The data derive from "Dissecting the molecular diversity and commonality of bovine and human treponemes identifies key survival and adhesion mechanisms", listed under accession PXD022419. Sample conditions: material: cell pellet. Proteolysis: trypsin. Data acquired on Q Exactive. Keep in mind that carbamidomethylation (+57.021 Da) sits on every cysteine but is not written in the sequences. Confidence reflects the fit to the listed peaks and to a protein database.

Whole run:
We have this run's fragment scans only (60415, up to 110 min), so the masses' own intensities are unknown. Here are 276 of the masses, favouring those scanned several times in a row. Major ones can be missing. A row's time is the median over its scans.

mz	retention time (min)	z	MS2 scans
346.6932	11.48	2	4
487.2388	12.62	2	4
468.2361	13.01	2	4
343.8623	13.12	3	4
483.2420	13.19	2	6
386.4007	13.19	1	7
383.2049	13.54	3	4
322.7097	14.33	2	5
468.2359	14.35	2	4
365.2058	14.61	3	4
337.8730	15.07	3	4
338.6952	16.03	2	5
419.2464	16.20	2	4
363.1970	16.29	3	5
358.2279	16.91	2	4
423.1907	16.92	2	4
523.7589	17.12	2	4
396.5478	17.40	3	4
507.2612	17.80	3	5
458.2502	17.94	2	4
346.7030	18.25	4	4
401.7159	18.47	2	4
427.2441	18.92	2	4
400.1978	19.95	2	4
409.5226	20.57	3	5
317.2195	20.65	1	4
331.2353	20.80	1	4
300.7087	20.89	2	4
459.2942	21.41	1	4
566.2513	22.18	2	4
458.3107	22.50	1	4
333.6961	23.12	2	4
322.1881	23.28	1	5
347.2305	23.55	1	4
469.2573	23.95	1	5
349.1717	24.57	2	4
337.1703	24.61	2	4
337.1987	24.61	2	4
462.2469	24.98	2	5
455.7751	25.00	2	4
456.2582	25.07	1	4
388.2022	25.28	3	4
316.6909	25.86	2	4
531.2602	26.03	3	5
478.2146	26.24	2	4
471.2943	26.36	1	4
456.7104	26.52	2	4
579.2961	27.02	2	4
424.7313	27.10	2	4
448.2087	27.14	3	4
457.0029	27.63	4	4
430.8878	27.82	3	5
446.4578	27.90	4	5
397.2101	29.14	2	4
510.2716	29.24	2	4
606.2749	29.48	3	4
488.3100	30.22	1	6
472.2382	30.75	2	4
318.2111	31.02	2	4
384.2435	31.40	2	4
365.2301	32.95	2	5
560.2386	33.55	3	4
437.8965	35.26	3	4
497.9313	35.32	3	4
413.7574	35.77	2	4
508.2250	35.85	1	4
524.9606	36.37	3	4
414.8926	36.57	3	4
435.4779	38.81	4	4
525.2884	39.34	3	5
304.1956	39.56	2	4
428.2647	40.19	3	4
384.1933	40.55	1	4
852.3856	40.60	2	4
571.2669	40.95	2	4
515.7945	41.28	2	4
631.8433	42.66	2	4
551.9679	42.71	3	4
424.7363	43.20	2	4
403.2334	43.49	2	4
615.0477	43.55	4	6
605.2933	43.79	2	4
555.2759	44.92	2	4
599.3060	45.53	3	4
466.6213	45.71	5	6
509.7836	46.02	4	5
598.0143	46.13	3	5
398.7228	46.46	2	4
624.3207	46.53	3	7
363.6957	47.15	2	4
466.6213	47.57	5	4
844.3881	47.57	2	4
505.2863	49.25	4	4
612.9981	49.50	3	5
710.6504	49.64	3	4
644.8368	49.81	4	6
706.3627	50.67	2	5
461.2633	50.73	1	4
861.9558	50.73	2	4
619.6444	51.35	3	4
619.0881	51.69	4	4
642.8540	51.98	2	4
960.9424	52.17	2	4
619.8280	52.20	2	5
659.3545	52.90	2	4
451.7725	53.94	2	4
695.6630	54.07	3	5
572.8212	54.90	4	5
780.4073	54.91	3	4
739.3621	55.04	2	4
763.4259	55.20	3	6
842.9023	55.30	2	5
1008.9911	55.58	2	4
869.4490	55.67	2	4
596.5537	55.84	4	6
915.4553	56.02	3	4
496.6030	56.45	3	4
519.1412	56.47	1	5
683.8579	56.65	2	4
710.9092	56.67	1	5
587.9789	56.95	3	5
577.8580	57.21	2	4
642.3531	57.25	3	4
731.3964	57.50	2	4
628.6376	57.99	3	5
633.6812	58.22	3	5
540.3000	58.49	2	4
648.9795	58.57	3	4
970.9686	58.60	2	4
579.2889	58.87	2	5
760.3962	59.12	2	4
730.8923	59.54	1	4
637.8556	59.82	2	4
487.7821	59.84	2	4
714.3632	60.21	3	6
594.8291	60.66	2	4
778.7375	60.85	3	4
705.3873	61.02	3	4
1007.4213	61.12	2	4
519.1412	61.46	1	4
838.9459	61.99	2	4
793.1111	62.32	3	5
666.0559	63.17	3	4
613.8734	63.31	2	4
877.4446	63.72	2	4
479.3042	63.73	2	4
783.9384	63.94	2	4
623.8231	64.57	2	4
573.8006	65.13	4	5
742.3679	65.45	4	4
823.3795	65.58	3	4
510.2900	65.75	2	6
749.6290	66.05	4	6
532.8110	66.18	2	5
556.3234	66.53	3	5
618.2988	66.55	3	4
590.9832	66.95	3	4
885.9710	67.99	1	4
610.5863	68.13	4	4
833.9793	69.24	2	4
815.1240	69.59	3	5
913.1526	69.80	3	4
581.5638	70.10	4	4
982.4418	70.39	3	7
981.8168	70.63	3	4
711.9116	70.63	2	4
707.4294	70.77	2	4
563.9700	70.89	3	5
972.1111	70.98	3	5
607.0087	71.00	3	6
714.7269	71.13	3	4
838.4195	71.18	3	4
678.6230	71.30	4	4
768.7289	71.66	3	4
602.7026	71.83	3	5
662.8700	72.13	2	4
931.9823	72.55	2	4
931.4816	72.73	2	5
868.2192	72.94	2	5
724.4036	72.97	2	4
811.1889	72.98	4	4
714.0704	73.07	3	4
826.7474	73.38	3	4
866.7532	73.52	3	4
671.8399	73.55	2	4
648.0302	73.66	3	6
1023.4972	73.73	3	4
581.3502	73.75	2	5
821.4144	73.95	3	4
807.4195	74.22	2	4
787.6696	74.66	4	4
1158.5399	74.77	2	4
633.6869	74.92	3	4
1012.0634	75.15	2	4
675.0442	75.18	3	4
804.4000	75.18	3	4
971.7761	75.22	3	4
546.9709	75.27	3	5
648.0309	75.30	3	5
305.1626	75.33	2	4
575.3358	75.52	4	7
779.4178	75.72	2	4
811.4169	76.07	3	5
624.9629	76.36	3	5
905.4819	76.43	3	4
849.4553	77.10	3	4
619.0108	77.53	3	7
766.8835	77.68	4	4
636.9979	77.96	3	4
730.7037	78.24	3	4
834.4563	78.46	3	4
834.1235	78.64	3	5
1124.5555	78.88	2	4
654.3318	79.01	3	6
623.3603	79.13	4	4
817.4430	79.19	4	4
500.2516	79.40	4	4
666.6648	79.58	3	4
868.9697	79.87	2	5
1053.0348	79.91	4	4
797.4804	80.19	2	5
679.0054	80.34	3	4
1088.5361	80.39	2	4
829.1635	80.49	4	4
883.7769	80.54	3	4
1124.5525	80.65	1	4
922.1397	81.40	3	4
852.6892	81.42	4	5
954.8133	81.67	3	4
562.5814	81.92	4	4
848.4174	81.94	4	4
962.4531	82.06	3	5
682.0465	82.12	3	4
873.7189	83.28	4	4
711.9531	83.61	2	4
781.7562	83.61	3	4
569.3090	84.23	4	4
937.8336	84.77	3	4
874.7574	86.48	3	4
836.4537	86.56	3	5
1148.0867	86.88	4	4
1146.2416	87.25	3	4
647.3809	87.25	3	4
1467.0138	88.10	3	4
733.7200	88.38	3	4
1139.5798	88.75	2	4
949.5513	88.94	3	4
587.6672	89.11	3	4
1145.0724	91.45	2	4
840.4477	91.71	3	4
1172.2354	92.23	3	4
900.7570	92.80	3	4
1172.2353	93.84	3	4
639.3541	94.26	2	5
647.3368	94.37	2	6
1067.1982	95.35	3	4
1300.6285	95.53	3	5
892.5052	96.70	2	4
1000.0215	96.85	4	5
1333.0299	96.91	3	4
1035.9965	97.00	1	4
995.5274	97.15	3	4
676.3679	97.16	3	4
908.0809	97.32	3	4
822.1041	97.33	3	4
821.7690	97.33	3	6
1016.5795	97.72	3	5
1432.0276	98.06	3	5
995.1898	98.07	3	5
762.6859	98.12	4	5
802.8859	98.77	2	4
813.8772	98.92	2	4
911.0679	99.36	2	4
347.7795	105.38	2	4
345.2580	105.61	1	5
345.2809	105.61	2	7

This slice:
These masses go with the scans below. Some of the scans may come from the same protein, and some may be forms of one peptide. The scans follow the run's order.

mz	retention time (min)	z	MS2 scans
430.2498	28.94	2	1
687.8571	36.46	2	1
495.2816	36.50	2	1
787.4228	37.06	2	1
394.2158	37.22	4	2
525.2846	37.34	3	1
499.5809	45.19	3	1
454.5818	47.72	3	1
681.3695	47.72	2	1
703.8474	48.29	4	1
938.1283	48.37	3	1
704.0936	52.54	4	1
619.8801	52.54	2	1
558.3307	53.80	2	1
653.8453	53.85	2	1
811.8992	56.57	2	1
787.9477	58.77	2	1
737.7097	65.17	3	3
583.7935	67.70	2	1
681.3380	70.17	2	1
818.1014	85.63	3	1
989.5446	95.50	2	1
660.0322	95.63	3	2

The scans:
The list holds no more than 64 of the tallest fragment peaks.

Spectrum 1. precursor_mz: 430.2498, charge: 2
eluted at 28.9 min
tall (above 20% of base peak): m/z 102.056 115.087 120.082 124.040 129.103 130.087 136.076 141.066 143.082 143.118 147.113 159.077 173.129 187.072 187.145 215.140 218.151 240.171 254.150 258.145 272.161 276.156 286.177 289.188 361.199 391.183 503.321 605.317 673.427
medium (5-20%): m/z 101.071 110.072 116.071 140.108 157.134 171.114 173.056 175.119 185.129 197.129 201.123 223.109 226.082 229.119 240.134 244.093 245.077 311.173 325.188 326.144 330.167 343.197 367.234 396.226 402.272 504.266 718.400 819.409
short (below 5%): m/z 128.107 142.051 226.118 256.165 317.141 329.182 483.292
Putative peptide: GEGITIAAK
Match confidence: almost certain
Not ruled out: none close
From: CDP-diacylglycerol--glycerol-3-phosphate 3-phosphatidyltransferase (pgsA, A0AAE6M981, Treponema phagedenis)
Peak identities:
y1: 147.113
y2: 218.151
y3: 289.188
y4: 402.272
y5: 503.321
y7: 673.427
b2: 187.072
b3: 244.093
y1-H2O: 129.103
y1-NH3: 130.087
y2-NH3: 201.123
y3-NH3: 272.161
b3-H2O: 226.082
a2: 159.077
int TIA: 286.177
imm. E: 102.056
Apparently also in the isolation window: AALTIDEK, 2+, precursor 430.74. Ions: b2 143.082, b3 256.165, y2 276.156, y3 391.183, y4 504.266, y5 605.317, y6 718.400

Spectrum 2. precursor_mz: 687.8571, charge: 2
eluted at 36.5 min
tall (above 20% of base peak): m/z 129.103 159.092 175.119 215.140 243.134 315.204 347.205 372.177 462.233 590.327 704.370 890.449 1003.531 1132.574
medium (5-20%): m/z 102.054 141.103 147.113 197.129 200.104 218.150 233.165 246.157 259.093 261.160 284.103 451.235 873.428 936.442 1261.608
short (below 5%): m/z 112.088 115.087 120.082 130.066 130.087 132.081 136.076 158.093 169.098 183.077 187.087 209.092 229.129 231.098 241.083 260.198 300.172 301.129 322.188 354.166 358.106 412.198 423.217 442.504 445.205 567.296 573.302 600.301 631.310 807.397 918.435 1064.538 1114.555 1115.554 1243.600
Putative peptide: LEELWNKDTAR
Match confidence: almost certain
Not ruled out: none close
From: Knotted carbamoyltransferase YgeW (ygeW, A0A0B7GWW4, Treponema phagedenis)
Peak identities:
y1: 175.119
y2: 246.157
y3: 347.205
y4: 462.233
y5: 590.327
y6: 704.370
y7: 890.449
y8: 1003.531
y9: 1132.574
y10: 1261.608
y10++: 631.310
b2: 243.134
b3: 372.177
y1-NH3: 158.093
y2-NH3: 229.129
y4-NH3: 445.205
y5-NH3: 573.302
y7-NH3: 873.428
y9-NH3: 1115.554
y10-H2O: 1243.600
b3-H2O: 354.166
a2: 215.140
int EE-CO: 231.098
int EE-H2O: 241.083
int EE: 259.093
int LW: 300.172
int WN: 301.129
imm. E: 102.054
imm. R-NH3: 112.088
imm. W: 159.092

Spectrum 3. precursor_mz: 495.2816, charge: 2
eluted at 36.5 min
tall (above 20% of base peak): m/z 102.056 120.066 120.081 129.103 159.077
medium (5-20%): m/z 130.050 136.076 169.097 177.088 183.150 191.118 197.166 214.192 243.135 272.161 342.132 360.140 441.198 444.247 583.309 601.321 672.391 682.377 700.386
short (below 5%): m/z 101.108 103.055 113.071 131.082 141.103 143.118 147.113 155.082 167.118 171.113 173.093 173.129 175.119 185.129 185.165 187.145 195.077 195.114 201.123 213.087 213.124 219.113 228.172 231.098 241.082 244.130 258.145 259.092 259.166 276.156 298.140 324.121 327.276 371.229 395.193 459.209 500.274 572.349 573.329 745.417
Putative peptide: KIEETVLGT
Match confidence: almost certain
Not ruled out: none close
From: Uracil phosphoribosyltransferase (upp, A0A0B7GS01, Treponema phagedenis)
Peak identities:
y1: 120.066
y2: 177.088
b3: 371.229
b4: 500.274
b5: 601.321
b6: 700.386
y1-H2O: 102.056
y2-H2O: 159.077
y3-H2O: 272.161
b5-H2O: 583.309
b6-H2O: 682.377
a1: 101.108
a2: 214.192
a5: 573.329
a6: 672.391
int LG-CO: 143.118
int LG: 171.113
int TV-CO: 173.129
int TV: 201.123
int ET-H2O: 213.087
int ET: 231.098
int EE-H2O: 241.082
int IE: 243.135
int EE: 259.092
int EET-H2O: 342.132
int EET: 360.140
int EETV: 459.209

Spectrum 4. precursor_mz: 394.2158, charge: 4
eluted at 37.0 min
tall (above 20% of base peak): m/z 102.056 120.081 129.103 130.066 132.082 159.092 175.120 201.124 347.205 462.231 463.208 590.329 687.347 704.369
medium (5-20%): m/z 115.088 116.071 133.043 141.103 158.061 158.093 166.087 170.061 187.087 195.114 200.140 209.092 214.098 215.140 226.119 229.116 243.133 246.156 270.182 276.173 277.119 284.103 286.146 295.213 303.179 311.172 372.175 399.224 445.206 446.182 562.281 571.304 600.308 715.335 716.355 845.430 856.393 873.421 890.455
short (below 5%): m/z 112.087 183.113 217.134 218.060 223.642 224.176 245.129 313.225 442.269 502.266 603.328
Relative to scan 2, this peptide measures about 199.13 Da heavier. Recurring here: that scan's y1, y2, y3, y4, y5, y6 and y7. Shifted by that mass: that scan's b2 to 442.269 (b4 here), b3 to 571.304 (b5 here).
Putative peptide: AKLEELWNKDTAR
Match confidence: almost certain
Not ruled out: none close
From: Knotted carbamoyltransferase YgeW (ygeW, A0A0B7GWW4, Treponema phagedenis)
Peak identities:
y1: 175.120
y2: 246.156
y3: 347.205
y4: 462.231
y5: 590.329
y6: 704.369
y7: 890.455
y8++: 502.266
b2: 200.140
b3: 313.225
b4: 442.269
b5: 571.304
y1-NH3: 158.093
y4-NH3: 445.206
y6-NH3: 687.347
y7-NH3: 873.421
b2-NH3: 183.113
b3-H2O: 295.213
int LE-CO: 215.140
int LE: 243.133
int LEE: 372.175
imm. E: 102.056
imm. R-NH3: 112.087
imm. W: 159.092

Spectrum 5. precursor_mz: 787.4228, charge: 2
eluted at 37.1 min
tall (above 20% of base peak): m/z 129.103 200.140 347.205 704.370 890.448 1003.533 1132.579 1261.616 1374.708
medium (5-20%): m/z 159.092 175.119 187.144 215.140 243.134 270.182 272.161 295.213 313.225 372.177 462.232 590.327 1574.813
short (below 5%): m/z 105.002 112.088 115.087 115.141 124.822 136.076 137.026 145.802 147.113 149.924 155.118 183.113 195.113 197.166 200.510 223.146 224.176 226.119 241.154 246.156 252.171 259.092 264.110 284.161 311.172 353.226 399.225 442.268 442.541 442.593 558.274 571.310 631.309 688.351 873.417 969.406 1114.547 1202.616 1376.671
The same neutral mass as scan 4, in a different charge state and at about the same time. Recurring here: scan 4's b5, y1, y2, y3, y4, y5, y6 and y7.
Putative peptide: AKLEELWNKDTAR
Match confidence: almost certain
Not ruled out: none close
From: Knotted carbamoyltransferase YgeW (ygeW, A0A0B7GWW4, Treponema phagedenis)
Peak identities:
y1: 175.119
y2: 246.156
y3: 347.205
y4: 462.232
y5: 590.327
y6: 704.370
y7: 890.448
y8: 1003.533
y9: 1132.579
y10: 1261.616
y10++: 631.309
y11: 1374.708
b2: 200.140
b3: 313.225
b4: 442.268
b5: 571.310
y7-NH3: 873.417
y9-NH3++: 558.274
b2-NH3: 183.113
b3-H2O: 295.213
int LE-CO: 215.140
int LE: 243.134
int EE: 259.092
int LEE: 372.177
imm. R-NH3: 112.088
imm. W: 159.092

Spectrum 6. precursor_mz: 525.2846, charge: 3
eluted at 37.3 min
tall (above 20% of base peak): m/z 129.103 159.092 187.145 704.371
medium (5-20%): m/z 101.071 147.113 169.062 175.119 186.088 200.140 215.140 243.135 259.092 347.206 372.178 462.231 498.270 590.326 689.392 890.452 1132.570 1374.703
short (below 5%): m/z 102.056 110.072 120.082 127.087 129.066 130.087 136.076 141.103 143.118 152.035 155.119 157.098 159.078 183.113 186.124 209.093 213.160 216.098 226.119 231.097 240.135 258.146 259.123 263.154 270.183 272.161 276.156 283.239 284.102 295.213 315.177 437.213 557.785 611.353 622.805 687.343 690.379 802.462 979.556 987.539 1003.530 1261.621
The same neutral mass as scan 5, in a different charge state and at about the same time. Recurring here: scan 5's y4, y5, y6, y7, y8, y9, y10 and y11.
Putative peptide: AKLEELWNKDTAR
Match confidence: almost certain
Not ruled out: none close
From: Knotted carbamoyltransferase YgeW (ygeW, A0A0B7GWW4, Treponema phagedenis)
Peak identities:
y1: 175.119
y3: 347.206
y4: 462.231
y5: 590.326
y6: 704.371
y7: 890.452
y8: 1003.530
y9: 1132.570
y10: 1261.621
y11: 1374.703
b2: 200.140
y6-NH3: 687.343
y7-NH3++: 437.213
y9-H2O++: 557.785
y10-NH3++: 622.805
b2-NH3: 183.113
b3-H2O: 295.213
int LEE: 372.178
imm. E: 102.056
imm. W: 159.092

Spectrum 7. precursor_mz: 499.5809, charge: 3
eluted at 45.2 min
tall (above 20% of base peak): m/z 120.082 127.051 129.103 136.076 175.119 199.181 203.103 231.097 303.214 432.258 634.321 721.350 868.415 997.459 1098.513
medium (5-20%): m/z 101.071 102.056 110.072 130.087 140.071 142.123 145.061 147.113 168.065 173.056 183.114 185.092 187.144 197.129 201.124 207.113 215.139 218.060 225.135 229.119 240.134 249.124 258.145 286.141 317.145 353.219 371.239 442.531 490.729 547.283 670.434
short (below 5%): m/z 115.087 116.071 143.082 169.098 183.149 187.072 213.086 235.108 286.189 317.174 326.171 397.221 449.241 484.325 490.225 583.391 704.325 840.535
Putative peptide: GDLITEFSSDEKR
Match confidence: almost certain
Not ruled out: none close
From: peptidoglycan glycosyltransferase (FUT82_07635, A0AAE6ITC4, Treponema phagedenis)
Peak identities:
y1: 175.119
y2: 303.214
y3: 432.258
y4: 547.283
y5: 634.321
y6: 721.350
y7: 868.415
y8: 997.459
y9: 1098.513
b2: 173.056
b3: 286.141
y2-NH3: 286.189
y6-NH3: 704.325
y8-H2O++: 490.225
a2: 145.061
a3: 258.145
int IT-CO: 187.144
int IT-H2O: 197.129
int DL-CO: 201.124
int TE-CO: 203.103
int FS-CO: 207.113
int TE-H2O: 213.086
int IT: 215.139
int DL: 229.119
int TE: 231.097
int FS: 235.108
imm. E: 102.056
imm. F: 120.082

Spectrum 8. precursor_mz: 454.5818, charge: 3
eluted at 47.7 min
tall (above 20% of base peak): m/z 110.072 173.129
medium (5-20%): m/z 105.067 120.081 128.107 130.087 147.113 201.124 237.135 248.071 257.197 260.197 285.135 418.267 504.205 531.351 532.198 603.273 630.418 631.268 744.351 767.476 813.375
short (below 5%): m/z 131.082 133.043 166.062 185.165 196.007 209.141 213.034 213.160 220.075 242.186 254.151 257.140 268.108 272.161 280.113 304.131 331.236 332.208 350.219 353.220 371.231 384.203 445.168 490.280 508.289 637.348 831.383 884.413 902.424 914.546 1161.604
Putative peptide: SISCFHVISALK
Match confidence: almost certain
Not ruled out: none close
From: Uracil phosphoribosyltransferase (upp, A0A0B7GS01, Treponema phagedenis)
Peak identities:
y1: 147.113
y2: 260.197
y3: 331.236
y4: 418.267
y5: 531.351
y6: 630.418
y7: 767.476
y8: 914.546
y10: 1161.604
b2: 201.124
b7: 831.383
y1-NH3: 130.087
y2-H2O: 242.186
b7-H2O: 813.375
a2: 173.129
int VI-CO: 185.165
int HV-CO: 209.141
int VI: 213.160
int SC-CO: 220.075
int HV: 237.135
int SC: 248.071
int ISA-H2O: 254.151
int FH-CO: 257.140
int ISA: 272.161
int FH: 285.135
int HVI: 350.219
int VISA: 371.231
int FHV: 384.203
int CFH: 445.168
int SCFH: 532.198
imm. H: 110.072
imm. F: 120.081
imm. C(cam): 133.043

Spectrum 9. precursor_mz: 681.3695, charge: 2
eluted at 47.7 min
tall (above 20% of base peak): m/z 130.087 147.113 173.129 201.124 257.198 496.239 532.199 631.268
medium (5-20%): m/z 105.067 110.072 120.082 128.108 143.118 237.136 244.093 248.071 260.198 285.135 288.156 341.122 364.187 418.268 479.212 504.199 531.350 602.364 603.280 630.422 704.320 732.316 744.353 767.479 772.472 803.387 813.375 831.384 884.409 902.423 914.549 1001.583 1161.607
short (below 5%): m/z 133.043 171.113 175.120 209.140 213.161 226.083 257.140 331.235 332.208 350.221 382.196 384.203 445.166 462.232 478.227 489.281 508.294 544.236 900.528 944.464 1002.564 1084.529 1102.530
The same neutral mass as scan 8, at another charge and at about the same time. Shared peaks include that scan's y2, y3, y4, y5, y6, y7, y8 and y10.
Putative peptide: SISCFHVISALK
Match confidence: almost certain
Not ruled out: none close
From: Uracil phosphoribosyltransferase (upp, A0A0B7GS01, Treponema phagedenis)
Peak identities:
y1: 147.113
y2: 260.198
y3: 331.235
y4: 418.268
y5: 531.350
y6: 630.422
y7: 767.479
y8: 914.549
y10: 1161.607
b2: 201.124
b3: 288.156
b6: 732.316
b7: 831.384
b8: 944.464
b10: 1102.530
y1-NH3: 130.087
b7-H2O: 813.375
b10-H2O: 1084.529
a2: 173.129
a6: 704.320
a7: 803.387
int HV-CO: 209.140
int VI: 213.161
int HV: 237.136
int SC: 248.071
int FH-CO: 257.140
int FH: 285.135
int HVI: 350.221
int FHV: 384.203
int CFH: 445.166
int SCFH: 532.199
int CFHV: 544.236
imm. H: 110.072
imm. F: 120.082
imm. C(cam): 133.043

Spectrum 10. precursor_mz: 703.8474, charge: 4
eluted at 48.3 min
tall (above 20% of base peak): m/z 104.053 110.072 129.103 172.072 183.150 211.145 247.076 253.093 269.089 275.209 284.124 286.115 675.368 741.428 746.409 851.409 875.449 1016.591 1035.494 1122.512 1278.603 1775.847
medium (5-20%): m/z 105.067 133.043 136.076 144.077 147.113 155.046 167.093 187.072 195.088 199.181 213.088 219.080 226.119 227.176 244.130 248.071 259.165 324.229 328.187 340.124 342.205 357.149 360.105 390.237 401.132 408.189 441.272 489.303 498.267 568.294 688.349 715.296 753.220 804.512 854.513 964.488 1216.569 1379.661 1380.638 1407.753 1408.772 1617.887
Putative peptide: NGNALYGHPLPADITGVSCEAGEVDKK
Match confidence: almost certain
Not ruled out: none close
From: Knotted carbamoyltransferase YgeW (ygeW, A0A0B7GWW4, Treponema phagedenis)
Peak identities:
y1: 147.113
y2: 275.209
y3: 390.237
y4: 489.303
y6: 675.368
y7: 746.409
y8: 875.449
y10: 1122.512
y12: 1278.603
y13: 1379.661
y17: 1775.847
b2: 172.072
b3: 286.115
b4: 357.149
y1-H2O: 129.103
b2-NH3: 155.046
b3-NH3: 269.089
b4-NH3: 340.124
a2: 144.077
int GH-CO: 167.093
int PL-CO: 183.150
int AD: 187.072
int GH: 195.088
int PL: 211.145
int DK: 244.130
int SC: 248.071
int PAD: 284.124
imm. H: 110.072
imm. C(cam): 133.043
imm. Y: 136.076

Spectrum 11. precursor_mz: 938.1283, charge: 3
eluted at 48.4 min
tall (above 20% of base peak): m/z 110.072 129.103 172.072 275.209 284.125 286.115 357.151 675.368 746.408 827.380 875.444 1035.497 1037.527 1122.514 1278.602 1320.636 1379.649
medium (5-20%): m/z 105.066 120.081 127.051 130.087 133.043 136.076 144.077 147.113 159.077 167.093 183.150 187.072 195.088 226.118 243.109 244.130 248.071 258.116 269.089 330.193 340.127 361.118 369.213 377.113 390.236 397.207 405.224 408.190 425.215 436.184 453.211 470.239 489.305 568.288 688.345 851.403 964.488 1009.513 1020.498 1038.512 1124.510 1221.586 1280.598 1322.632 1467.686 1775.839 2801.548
The same neutral mass as scan 10, at another charge and at about the same time. The peaks in common include that scan's y4, y6, y7, y8, y10, y12, y13 and y17.
Putative peptide: NGNALYGHPLPADITGVSCEAGEVDKK
Match confidence: almost certain
Not ruled out: none close
From: Knotted carbamoyltransferase YgeW (ygeW, A0A0B7GWW4, Treponema phagedenis)
Peak identities:
y1: 147.113
y2: 275.209
y3: 390.236
y4: 489.305
y6: 675.368
y7: 746.408
y8: 875.444
y10: 1122.514
y11: 1221.586
y12: 1278.602
y13: 1379.649
y17: 1775.839
b2: 172.072
b3: 286.115
b4: 357.151
b5: 470.239
b8: 827.380
b10: 1037.527
b13: 1320.636
y1-H2O: 129.103
y1-NH3: 130.087
b3-NH3: 269.089
b4-NH3: 340.127
b5-NH3: 453.211
b10-NH3: 1020.498
a2: 144.077
int TG: 159.077
int GH-CO: 167.093
int AD: 187.072
int GH: 195.088
int GNA: 243.109
int DK: 244.130
int SC: 248.071
int PAD: 284.125
int CEA: 361.118
int SCE: 377.113
int LPAD: 397.207
int GHPL: 405.224
imm. H: 110.072
imm. C(cam): 133.043
imm. Y: 136.076

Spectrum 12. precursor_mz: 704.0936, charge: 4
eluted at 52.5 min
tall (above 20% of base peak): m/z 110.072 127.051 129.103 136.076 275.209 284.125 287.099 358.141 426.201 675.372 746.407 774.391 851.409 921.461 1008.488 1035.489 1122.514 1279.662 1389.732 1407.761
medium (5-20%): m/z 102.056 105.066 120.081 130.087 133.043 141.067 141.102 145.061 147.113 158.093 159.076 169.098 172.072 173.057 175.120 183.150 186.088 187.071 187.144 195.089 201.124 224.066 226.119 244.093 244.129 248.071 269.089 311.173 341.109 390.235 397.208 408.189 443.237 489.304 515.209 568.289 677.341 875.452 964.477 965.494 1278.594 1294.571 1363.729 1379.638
Relative to scan 11, this peptide measures about 0.98 Da heavier. Shared peaks include that scan's y3, y4, y6, y7, y8, y10, y12 and y13. Moved by the same mass: that scan's b2 to 173.057, b3 to 287.099, b4 to 358.141.
Putative peptide: N(+0.98)GNALYGHPLPADITGVSCEAGEVDKK
Match confidence: more likely than not
Not ruled out: NGN(+0.98)ALYGHPLPADITGVSCEAGEVDKK - less likely
Too few site-determining ions to place the modification firmly.
From: Knotted carbamoyltransferase YgeW (ygeW, A0A0B7GWW4, Treponema phagedenis)
Peak identities, assuming the first:
y1: 147.113
y2: 275.209
y3: 390.235
y4: 489.304
y6: 675.372
y7: 746.407
y8: 875.452
y9: 1035.489
y10: 1122.514
y12: 1278.594
y13: 1379.638
b2: 173.057
b3: 287.099
b4: 358.141
b11++: 568.289
y1-H2O: 129.103
y1-NH3: 130.087
b3-H2O: 269.089
b4-NH3: 341.109
a2: 145.061
int TG-H2O: 141.067
int PA-CO: 141.102
int NA-CO: 158.093
int TG: 159.076
int PA: 169.098
int GN: 172.072
int NA: 186.088
int AD: 187.071
int GH: 195.089
int DK: 244.129
int SC: 248.071
int PAD: 284.125
int LPAD: 397.208
imm. E: 102.056
imm. H: 110.072
imm. C(cam): 133.043
imm. Y: 136.076

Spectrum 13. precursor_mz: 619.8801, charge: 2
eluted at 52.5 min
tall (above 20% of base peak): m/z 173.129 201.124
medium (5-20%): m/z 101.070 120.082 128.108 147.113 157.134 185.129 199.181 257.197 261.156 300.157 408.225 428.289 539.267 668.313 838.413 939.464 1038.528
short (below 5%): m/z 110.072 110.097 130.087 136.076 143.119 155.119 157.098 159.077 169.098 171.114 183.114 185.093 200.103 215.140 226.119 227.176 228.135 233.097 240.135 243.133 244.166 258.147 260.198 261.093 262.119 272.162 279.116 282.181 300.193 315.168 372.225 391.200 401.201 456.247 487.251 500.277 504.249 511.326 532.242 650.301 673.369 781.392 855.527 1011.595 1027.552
Putative peptide: ALAQSLNIPAIK
Match confidence: highly likely
Not ruled out: none close
From: peptidoglycan glycosyltransferase (FUT82_07635, A0AAE6ITC4, Treponema phagedenis)
Peak identities:
y1: 147.113
y2: 260.198
y4: 428.289
y8: 855.527
b2: 185.129
y1-NH3: 130.087
a2: 157.134
imm. Q: 101.070
Apparently also in the isolation window: TVVTGIEMFNK, 2+, precursor 619.83. Ions: b2 201.124, y2 261.156, b3 300.193, y3 408.225, y4 539.267, y5 668.313, y6 781.392, y7 838.413, y8 939.464, y9 1038.528

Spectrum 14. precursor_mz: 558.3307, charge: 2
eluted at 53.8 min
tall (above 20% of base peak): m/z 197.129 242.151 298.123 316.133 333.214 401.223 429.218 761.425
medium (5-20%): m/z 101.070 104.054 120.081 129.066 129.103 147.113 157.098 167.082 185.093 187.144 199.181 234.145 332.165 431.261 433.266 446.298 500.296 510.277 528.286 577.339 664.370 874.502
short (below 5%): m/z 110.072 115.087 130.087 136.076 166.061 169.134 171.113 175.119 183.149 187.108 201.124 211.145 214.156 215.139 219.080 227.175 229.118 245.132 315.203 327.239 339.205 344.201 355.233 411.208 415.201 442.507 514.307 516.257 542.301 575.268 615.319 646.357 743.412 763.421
Putative peptide: GALLPSMIVSK
Match confidence: almost certain
Not ruled out: none close
From: Uracil phosphoribosyltransferase (upp, A0A0B7GS01, Treponema phagedenis)
Peak identities:
y1: 147.113
y2: 234.145
y3: 333.214
y4: 446.298
y5: 577.339
y6: 664.370
y7: 761.425
y8: 874.502
b2: 129.066
b3: 242.151
b4: 355.233
y1-H2O: 129.103
y1-NH3: 130.087
y3-H2O: 315.203
y6-H2O: 646.357
y7-H2O: 743.412
a2: 101.070
a3: 214.156
a4: 327.239
int PS-CO: 157.098
int PS-H2O: 167.082
int LP-CO: 183.149
int PS: 185.093
int VS: 187.108
int LL-CO: 199.181
int LP: 211.145
int SM: 219.080
int LL: 227.175
int MI: 245.132
int PSM-H2O: 298.123
int PSM: 316.133
int SMI: 332.165
int MIV: 344.201
int LPSM: 429.218
int PSMIV: 528.286
int PSMIVS: 615.319
imm. M: 104.054

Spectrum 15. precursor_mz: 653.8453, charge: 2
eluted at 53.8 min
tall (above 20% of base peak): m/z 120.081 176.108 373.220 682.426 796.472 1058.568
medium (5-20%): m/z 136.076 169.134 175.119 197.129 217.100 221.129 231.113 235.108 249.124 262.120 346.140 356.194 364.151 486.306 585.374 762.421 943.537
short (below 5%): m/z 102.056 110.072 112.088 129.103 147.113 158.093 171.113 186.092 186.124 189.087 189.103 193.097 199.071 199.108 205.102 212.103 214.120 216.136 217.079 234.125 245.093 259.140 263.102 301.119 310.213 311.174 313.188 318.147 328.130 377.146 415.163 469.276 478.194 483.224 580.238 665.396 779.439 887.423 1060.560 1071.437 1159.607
Putative peptide: FTDFNPVLPTR
Match confidence: almost certain
Not ruled out: none close
From: peptidoglycan glycosyltransferase (FUT82_07635, A0AAE6ITC4, Treponema phagedenis)
Peak identities:
y1: 175.119
y3: 373.220
y4: 486.306
y5: 585.374
y6: 682.426
y7: 796.472
y8: 943.537
y9: 1058.568
y10: 1159.607
b2: 249.124
b3: 364.151
y1-NH3: 158.093
y2-NH3: 259.140
y3-NH3: 356.194
y4-NH3: 469.276
y6-NH3: 665.396
y7-NH3: 779.439
b2-H2O: 231.113
b3-H2O: 346.140
a2: 221.129
int PV-CO: 169.134
int PT-CO: 171.113
int PV: 197.129
int PT: 199.108
int NP: 212.103
int FN-CO: 234.125
int DF-CO: 235.108
int FN: 262.120
int DF: 263.102
int PVL: 310.213
int NPV: 311.174
int DFN: 377.146
int TDFN: 478.194
imm. R-NH3: 112.088
imm. F: 120.081

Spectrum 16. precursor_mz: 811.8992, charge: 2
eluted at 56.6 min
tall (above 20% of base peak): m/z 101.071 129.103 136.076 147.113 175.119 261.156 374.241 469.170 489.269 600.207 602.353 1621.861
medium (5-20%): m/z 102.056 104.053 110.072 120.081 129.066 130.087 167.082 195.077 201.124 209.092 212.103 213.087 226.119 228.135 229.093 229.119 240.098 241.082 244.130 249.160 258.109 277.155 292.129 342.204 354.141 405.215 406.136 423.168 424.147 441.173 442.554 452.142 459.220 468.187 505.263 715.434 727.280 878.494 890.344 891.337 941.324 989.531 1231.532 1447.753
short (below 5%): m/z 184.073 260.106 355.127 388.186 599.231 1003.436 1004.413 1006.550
Putative peptide: QENNMQYILDLNK
Match confidence: almost certain
Not ruled out: none close
From: Uracil phosphoribosyltransferase (upp, A0A0B7GS01, Treponema phagedenis)
Peak identities:
y1: 147.113
y2: 261.156
y3: 374.241
y4: 489.269
y5: 602.353
y6: 715.434
y7: 878.494
y8: 1006.550
b2: 258.109
y1-H2O: 129.103
y1-NH3: 130.087
y2-NH3: 244.130
y8-NH3: 989.531
b2-H2O: 240.098
b2-NH3: 241.082
b3-H2O: 354.141
b3-NH3: 355.127
b4-H2O: 468.187
b4-NH3: 469.170
b5-H2O: 599.231
b5-NH3: 600.207
b6-H2O: 727.280
b7-H2O: 890.344
b7-NH3: 891.337
b8-H2O: 1003.436
b8-NH3: 1004.413
a1: 101.071
int LD-CO: 201.124
int LN: 228.135
int NN: 229.093
int LD: 229.119
int YI-CO: 249.160
int MQ: 260.106
int YI: 277.155
int QY: 292.129
int ILD: 342.204
int QYI: 405.215
int MQY: 423.168
int YILD: 505.263
imm. E: 102.056
imm. M: 104.053
imm. Y: 136.076

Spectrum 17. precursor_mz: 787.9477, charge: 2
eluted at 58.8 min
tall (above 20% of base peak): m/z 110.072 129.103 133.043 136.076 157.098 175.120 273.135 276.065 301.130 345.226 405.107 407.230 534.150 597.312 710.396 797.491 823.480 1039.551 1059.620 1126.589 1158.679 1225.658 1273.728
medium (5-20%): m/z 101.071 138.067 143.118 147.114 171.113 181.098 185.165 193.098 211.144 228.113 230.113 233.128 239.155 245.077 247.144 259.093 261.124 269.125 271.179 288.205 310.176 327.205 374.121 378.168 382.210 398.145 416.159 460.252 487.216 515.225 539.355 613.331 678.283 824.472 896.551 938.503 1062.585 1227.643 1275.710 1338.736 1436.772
Putative peptide: IGTQLGLSVDAIPYK
Match confidence: about even
Not ruled out: none close
From: Capsule assembly Wzi family protein (FUT82_06640, A0A0B7GVZ9, Treponema phagedenis), if the peptide is right
Peak identities:
y1: 147.114
y2: 310.176
y3: 407.230
y10: 1062.585
b2: 171.113
y1-H2O: 129.103
b4-H2O: 382.210
a2: 143.118
imm. Q: 101.071
imm. Y: 136.076
Apparently also in the isolation window: HYDVYVPLVAEIR, 2+, precursor 787.43. Ions: y1 175.120, y2 288.205, b2 301.130, b3 416.159, b4 515.225, y7 797.491, y9 1059.620, y12 1436.772

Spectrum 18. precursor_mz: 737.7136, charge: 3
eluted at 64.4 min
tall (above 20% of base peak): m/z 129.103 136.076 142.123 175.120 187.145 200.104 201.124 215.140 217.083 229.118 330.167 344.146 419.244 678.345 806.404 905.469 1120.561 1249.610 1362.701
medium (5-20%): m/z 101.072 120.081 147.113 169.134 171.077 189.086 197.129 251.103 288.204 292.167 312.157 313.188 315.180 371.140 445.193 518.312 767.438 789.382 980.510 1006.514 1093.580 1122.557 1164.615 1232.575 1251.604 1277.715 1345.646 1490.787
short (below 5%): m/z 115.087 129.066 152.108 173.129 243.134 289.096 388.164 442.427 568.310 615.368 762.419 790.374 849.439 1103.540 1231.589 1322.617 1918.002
Putative peptide: ITDIDYKIENTVQCVMLR
Match confidence: almost certain
Not ruled out: none close
From: Uracil phosphoribosyltransferase (upp, A0A0B7GS01, Treponema phagedenis)
Peak identities:
y1: 175.120
y2: 288.204
y3: 419.244
y4: 518.312
y5: 678.345
y6: 806.404
y7: 905.469
y8: 1006.514
y9: 1120.561
y10: 1249.610
y11: 1362.701
y12: 1490.787
b2: 215.140
b3: 330.167
b7: 849.439
y6-NH3: 789.382
y9-NH3: 1103.540
y10-H2O: 1231.589
y10-NH3: 1232.575
b2-H2O: 197.129
b3-H2O: 312.157
a2: 187.145
int TV-CO: 173.129
int TD-CO: 189.086
int TV: 201.124
int TD: 217.083
int DI: 229.118
int IE: 243.134
int QC: 289.096
int YK: 292.167
int DID: 344.146
int VQC: 388.164
int TDID: 445.193
imm. Q: 101.072
imm. Y: 136.076

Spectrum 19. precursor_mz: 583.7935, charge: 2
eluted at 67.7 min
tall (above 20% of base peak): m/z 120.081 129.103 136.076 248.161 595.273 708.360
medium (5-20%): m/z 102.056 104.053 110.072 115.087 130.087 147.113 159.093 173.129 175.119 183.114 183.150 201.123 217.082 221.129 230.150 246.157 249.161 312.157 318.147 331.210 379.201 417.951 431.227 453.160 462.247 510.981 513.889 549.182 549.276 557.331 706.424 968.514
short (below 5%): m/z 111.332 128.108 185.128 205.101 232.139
Putative peptide: (-17.03)-QAYILSEMTK
Match confidence: almost certain
Not ruled out: none close
From: peptidoglycan glycosyltransferase (FUT82_07635, A0AAE6ITC4, Treponema phagedenis)
Peak identities:
y1: 147.113
y2: 248.161
y3: 379.201
y5: 595.273
y6: 708.360
y1-H2O: 129.103
y1-NH3: 130.087
y2-H2O: 230.150
a3: 318.147
int LS-CO: 173.129
int LS-H2O: 183.114
int LS: 201.123
int SE: 217.082
imm. E: 102.056
imm. M: 104.053
imm. Y: 136.076

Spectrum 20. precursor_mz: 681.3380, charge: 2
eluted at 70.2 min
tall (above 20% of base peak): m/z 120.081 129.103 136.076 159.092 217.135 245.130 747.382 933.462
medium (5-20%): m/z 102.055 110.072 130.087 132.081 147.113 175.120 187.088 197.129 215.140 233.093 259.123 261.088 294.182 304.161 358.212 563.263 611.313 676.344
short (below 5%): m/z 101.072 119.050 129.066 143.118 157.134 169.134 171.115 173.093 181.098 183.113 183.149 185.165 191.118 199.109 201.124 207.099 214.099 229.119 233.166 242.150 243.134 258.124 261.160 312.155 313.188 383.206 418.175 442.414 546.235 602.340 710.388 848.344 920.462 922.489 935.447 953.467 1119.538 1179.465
Putative peptide: ELWWALQMER
Match confidence: highly likely
Not ruled out: none close
From: peptidoglycan glycosyltransferase (FUT82_07635, A0AAE6ITC4, Treponema phagedenis)
Peak identities:
y1: 175.120
y2: 304.161
y4: 563.263
y5: 676.344
y6: 747.382
y7: 933.462
y8: 1119.538
b2: 243.134
y3-NH3: 418.175
y4-NH3: 546.235
a1: 102.055
a2: 215.140
int ME-CO: 233.093
int LQ: 242.150
int WA: 258.124
int ME: 261.088
int ALQ: 313.188
imm. Q: 101.072
imm. W: 159.092

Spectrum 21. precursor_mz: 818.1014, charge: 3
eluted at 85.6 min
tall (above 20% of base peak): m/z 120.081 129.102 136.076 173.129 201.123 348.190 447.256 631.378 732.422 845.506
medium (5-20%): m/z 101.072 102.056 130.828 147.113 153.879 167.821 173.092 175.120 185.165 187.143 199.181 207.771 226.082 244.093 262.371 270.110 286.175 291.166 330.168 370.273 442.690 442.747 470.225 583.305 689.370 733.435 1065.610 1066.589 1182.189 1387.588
Putative peptide: TVEGTLISLENETGYITALVGGSK
Match confidence: highly likely
Not ruled out: none close
From: peptidoglycan glycosyltransferase (FUT82_07635, A0AAE6ITC4, Treponema phagedenis)
Peak identities:
y1: 147.113
y3: 291.166
y4: 348.190
y5: 447.256
y7: 631.378
y8: 732.422
y9: 845.506
y11: 1065.610
b2: 201.123
b3: 330.168
y1-H2O: 129.102
b5-H2O: 470.225
b6-H2O: 583.305
a2: 173.129
int TA: 173.092
int EN-H2O: 226.082
int EN: 244.093
int ITA: 286.175
imm. E: 102.056
imm. Y: 136.076

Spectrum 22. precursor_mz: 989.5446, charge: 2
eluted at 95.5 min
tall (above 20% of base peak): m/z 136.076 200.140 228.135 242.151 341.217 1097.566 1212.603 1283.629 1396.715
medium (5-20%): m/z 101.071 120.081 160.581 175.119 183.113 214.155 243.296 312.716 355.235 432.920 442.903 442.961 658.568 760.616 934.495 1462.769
Putative peptide: NIIQLLADYGANIAGLYR
Match confidence: highly likely
Not ruled out: none close
From: Uracil phosphoribosyltransferase (upp, A0A0B7GS01, Treponema phagedenis)
Peak identities:
y1: 175.119
y9: 934.495
y10: 1097.566
y11: 1212.603
y12: 1283.629
y13: 1396.715
b2: 228.135
b3: 341.217
a2: 200.140
int IQ-CO: 214.155
int IQ: 242.151
int IIQ: 355.235
imm. Q: 101.071
imm. Y: 136.076

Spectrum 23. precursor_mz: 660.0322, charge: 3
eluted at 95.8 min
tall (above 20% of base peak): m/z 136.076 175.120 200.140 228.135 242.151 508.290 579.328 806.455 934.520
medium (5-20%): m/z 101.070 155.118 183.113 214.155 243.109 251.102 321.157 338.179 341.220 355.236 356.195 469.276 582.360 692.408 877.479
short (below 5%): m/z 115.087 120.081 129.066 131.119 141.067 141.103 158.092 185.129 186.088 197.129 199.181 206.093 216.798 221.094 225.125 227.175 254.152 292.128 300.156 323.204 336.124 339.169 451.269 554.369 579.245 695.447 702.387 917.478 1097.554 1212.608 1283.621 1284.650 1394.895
The same neutral mass as scan 22, in a different charge state and at about the same time. Recurring here: scan 22's b2, b3, y1 and y11.
Putative peptide: NIIQLLADYGANIAGLYR
Match confidence: almost certain
Not ruled out: none close
From: Uracil phosphoribosyltransferase (upp, A0A0B7GS01, Treponema phagedenis)
Peak identities:
y1: 175.120
y2: 338.179
y3: 451.269
y4: 508.290
y5: 579.328
y6: 692.408
y7: 806.455
y8: 877.479
y9: 934.520
y11: 1212.608
b2: 228.135
b3: 341.220
b4: 469.276
b5: 582.360
b6: 695.447
y1-NH3: 158.092
y2-NH3: 321.157
y9-NH3: 917.478
b3-H2O: 323.204
a2: 200.140
a5: 554.369
int GA: 129.066
int LA: 185.129
int AN: 186.088
int II-CO: 199.181
int IQ-CO: 214.155
int YG: 221.094
int II: 227.175
int IQ: 242.151
int GAN: 243.109
int YGA: 292.128
int LAD: 300.156
int IIQ: 355.236
int GANI: 356.195
imm. Q: 101.070
imm. Y: 136.076

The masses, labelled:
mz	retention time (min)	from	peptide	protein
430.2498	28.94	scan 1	GEGITIAAK	pgsA
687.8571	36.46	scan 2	LEELWNKDTAR	ygeW
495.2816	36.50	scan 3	KIEETVLGT	upp
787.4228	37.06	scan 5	AKLEELWNKDTAR	ygeW
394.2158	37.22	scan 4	AKLEELWNKDTAR	ygeW
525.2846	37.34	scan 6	AKLEELWNKDTAR	ygeW
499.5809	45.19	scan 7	GDLITEFSSDEKR	peptidoglycan glycosyltransferase (A0AAE6ITC4)
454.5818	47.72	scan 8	SISCFHVISALK	upp
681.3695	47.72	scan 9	SISCFHVISALK	upp
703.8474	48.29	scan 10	NGNALYGHPLPADITGVSCEAGEVDKK	ygeW
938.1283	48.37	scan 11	NGNALYGHPLPADITGVSCEAGEVDKK	ygeW
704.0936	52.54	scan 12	N(+0.98)GNALYGHPLPADITGVSCEAGEVDKK (site uncertain)	ygeW
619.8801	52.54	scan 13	ALAQSLNIPAIK	peptidoglycan glycosyltransferase (A0AAE6ITC4)
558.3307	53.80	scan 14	GALLPSMIVSK	upp
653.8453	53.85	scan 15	FTDFNPVLPTR	peptidoglycan glycosyltransferase (A0AAE6ITC4)
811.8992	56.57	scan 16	QENNMQYILDLNK	upp
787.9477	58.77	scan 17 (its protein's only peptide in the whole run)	IGTQLGLSVDAIPYK (uncertain)	Capsule assembly Wzi family protein (A0A0B7GVZ9), if the peptide is right (rests on one peptide)
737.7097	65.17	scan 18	ITDIDYKIENTVQCVMLR	upp
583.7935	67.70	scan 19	(-17.03)-QAYILSEMTK	peptidoglycan glycosyltransferase (A0AAE6ITC4)
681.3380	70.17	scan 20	ELWWALQMER	peptidoglycan glycosyltransferase (A0AAE6ITC4)
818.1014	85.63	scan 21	TVEGTLISLENETGYITALVGGSK	peptidoglycan glycosyltransferase (A0AAE6ITC4)
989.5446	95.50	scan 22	NIIQLLADYGANIAGLYR	upp
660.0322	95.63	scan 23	NIIQLLADYGANIAGLYR	upp

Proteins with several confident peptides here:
- Scans 2, 4, 5, 6, 10, 11 and 12: 3 peptides of Knotted carbamoyltransferase YgeW (ygeW, A0A0B7GWW4, Treponema phagedenis). These scans cover residues 321-347 and 381-393 of its 397 residues.
- Scans 3, 8, 9, 14, 16, 18, 22 and 23: 6 peptides of Uracil phosphoribosyltransferase (upp, A0A0B7GS01, Treponema phagedenis). These scans cover residues 154-182, 208-220, 262-273, 324-341 and 346-354 of its 354 residues.
- Scans 7, 13, 15, 19, 20 and 21: 6 peptides of peptidoglycan glycosyltransferase (FUT82_07635, A0AAE6ITC4, Treponema phagedenis). These scans cover residues 40-50, 56-68, 145-154, 224-233, 409-432 and 505-516 of its 909 residues.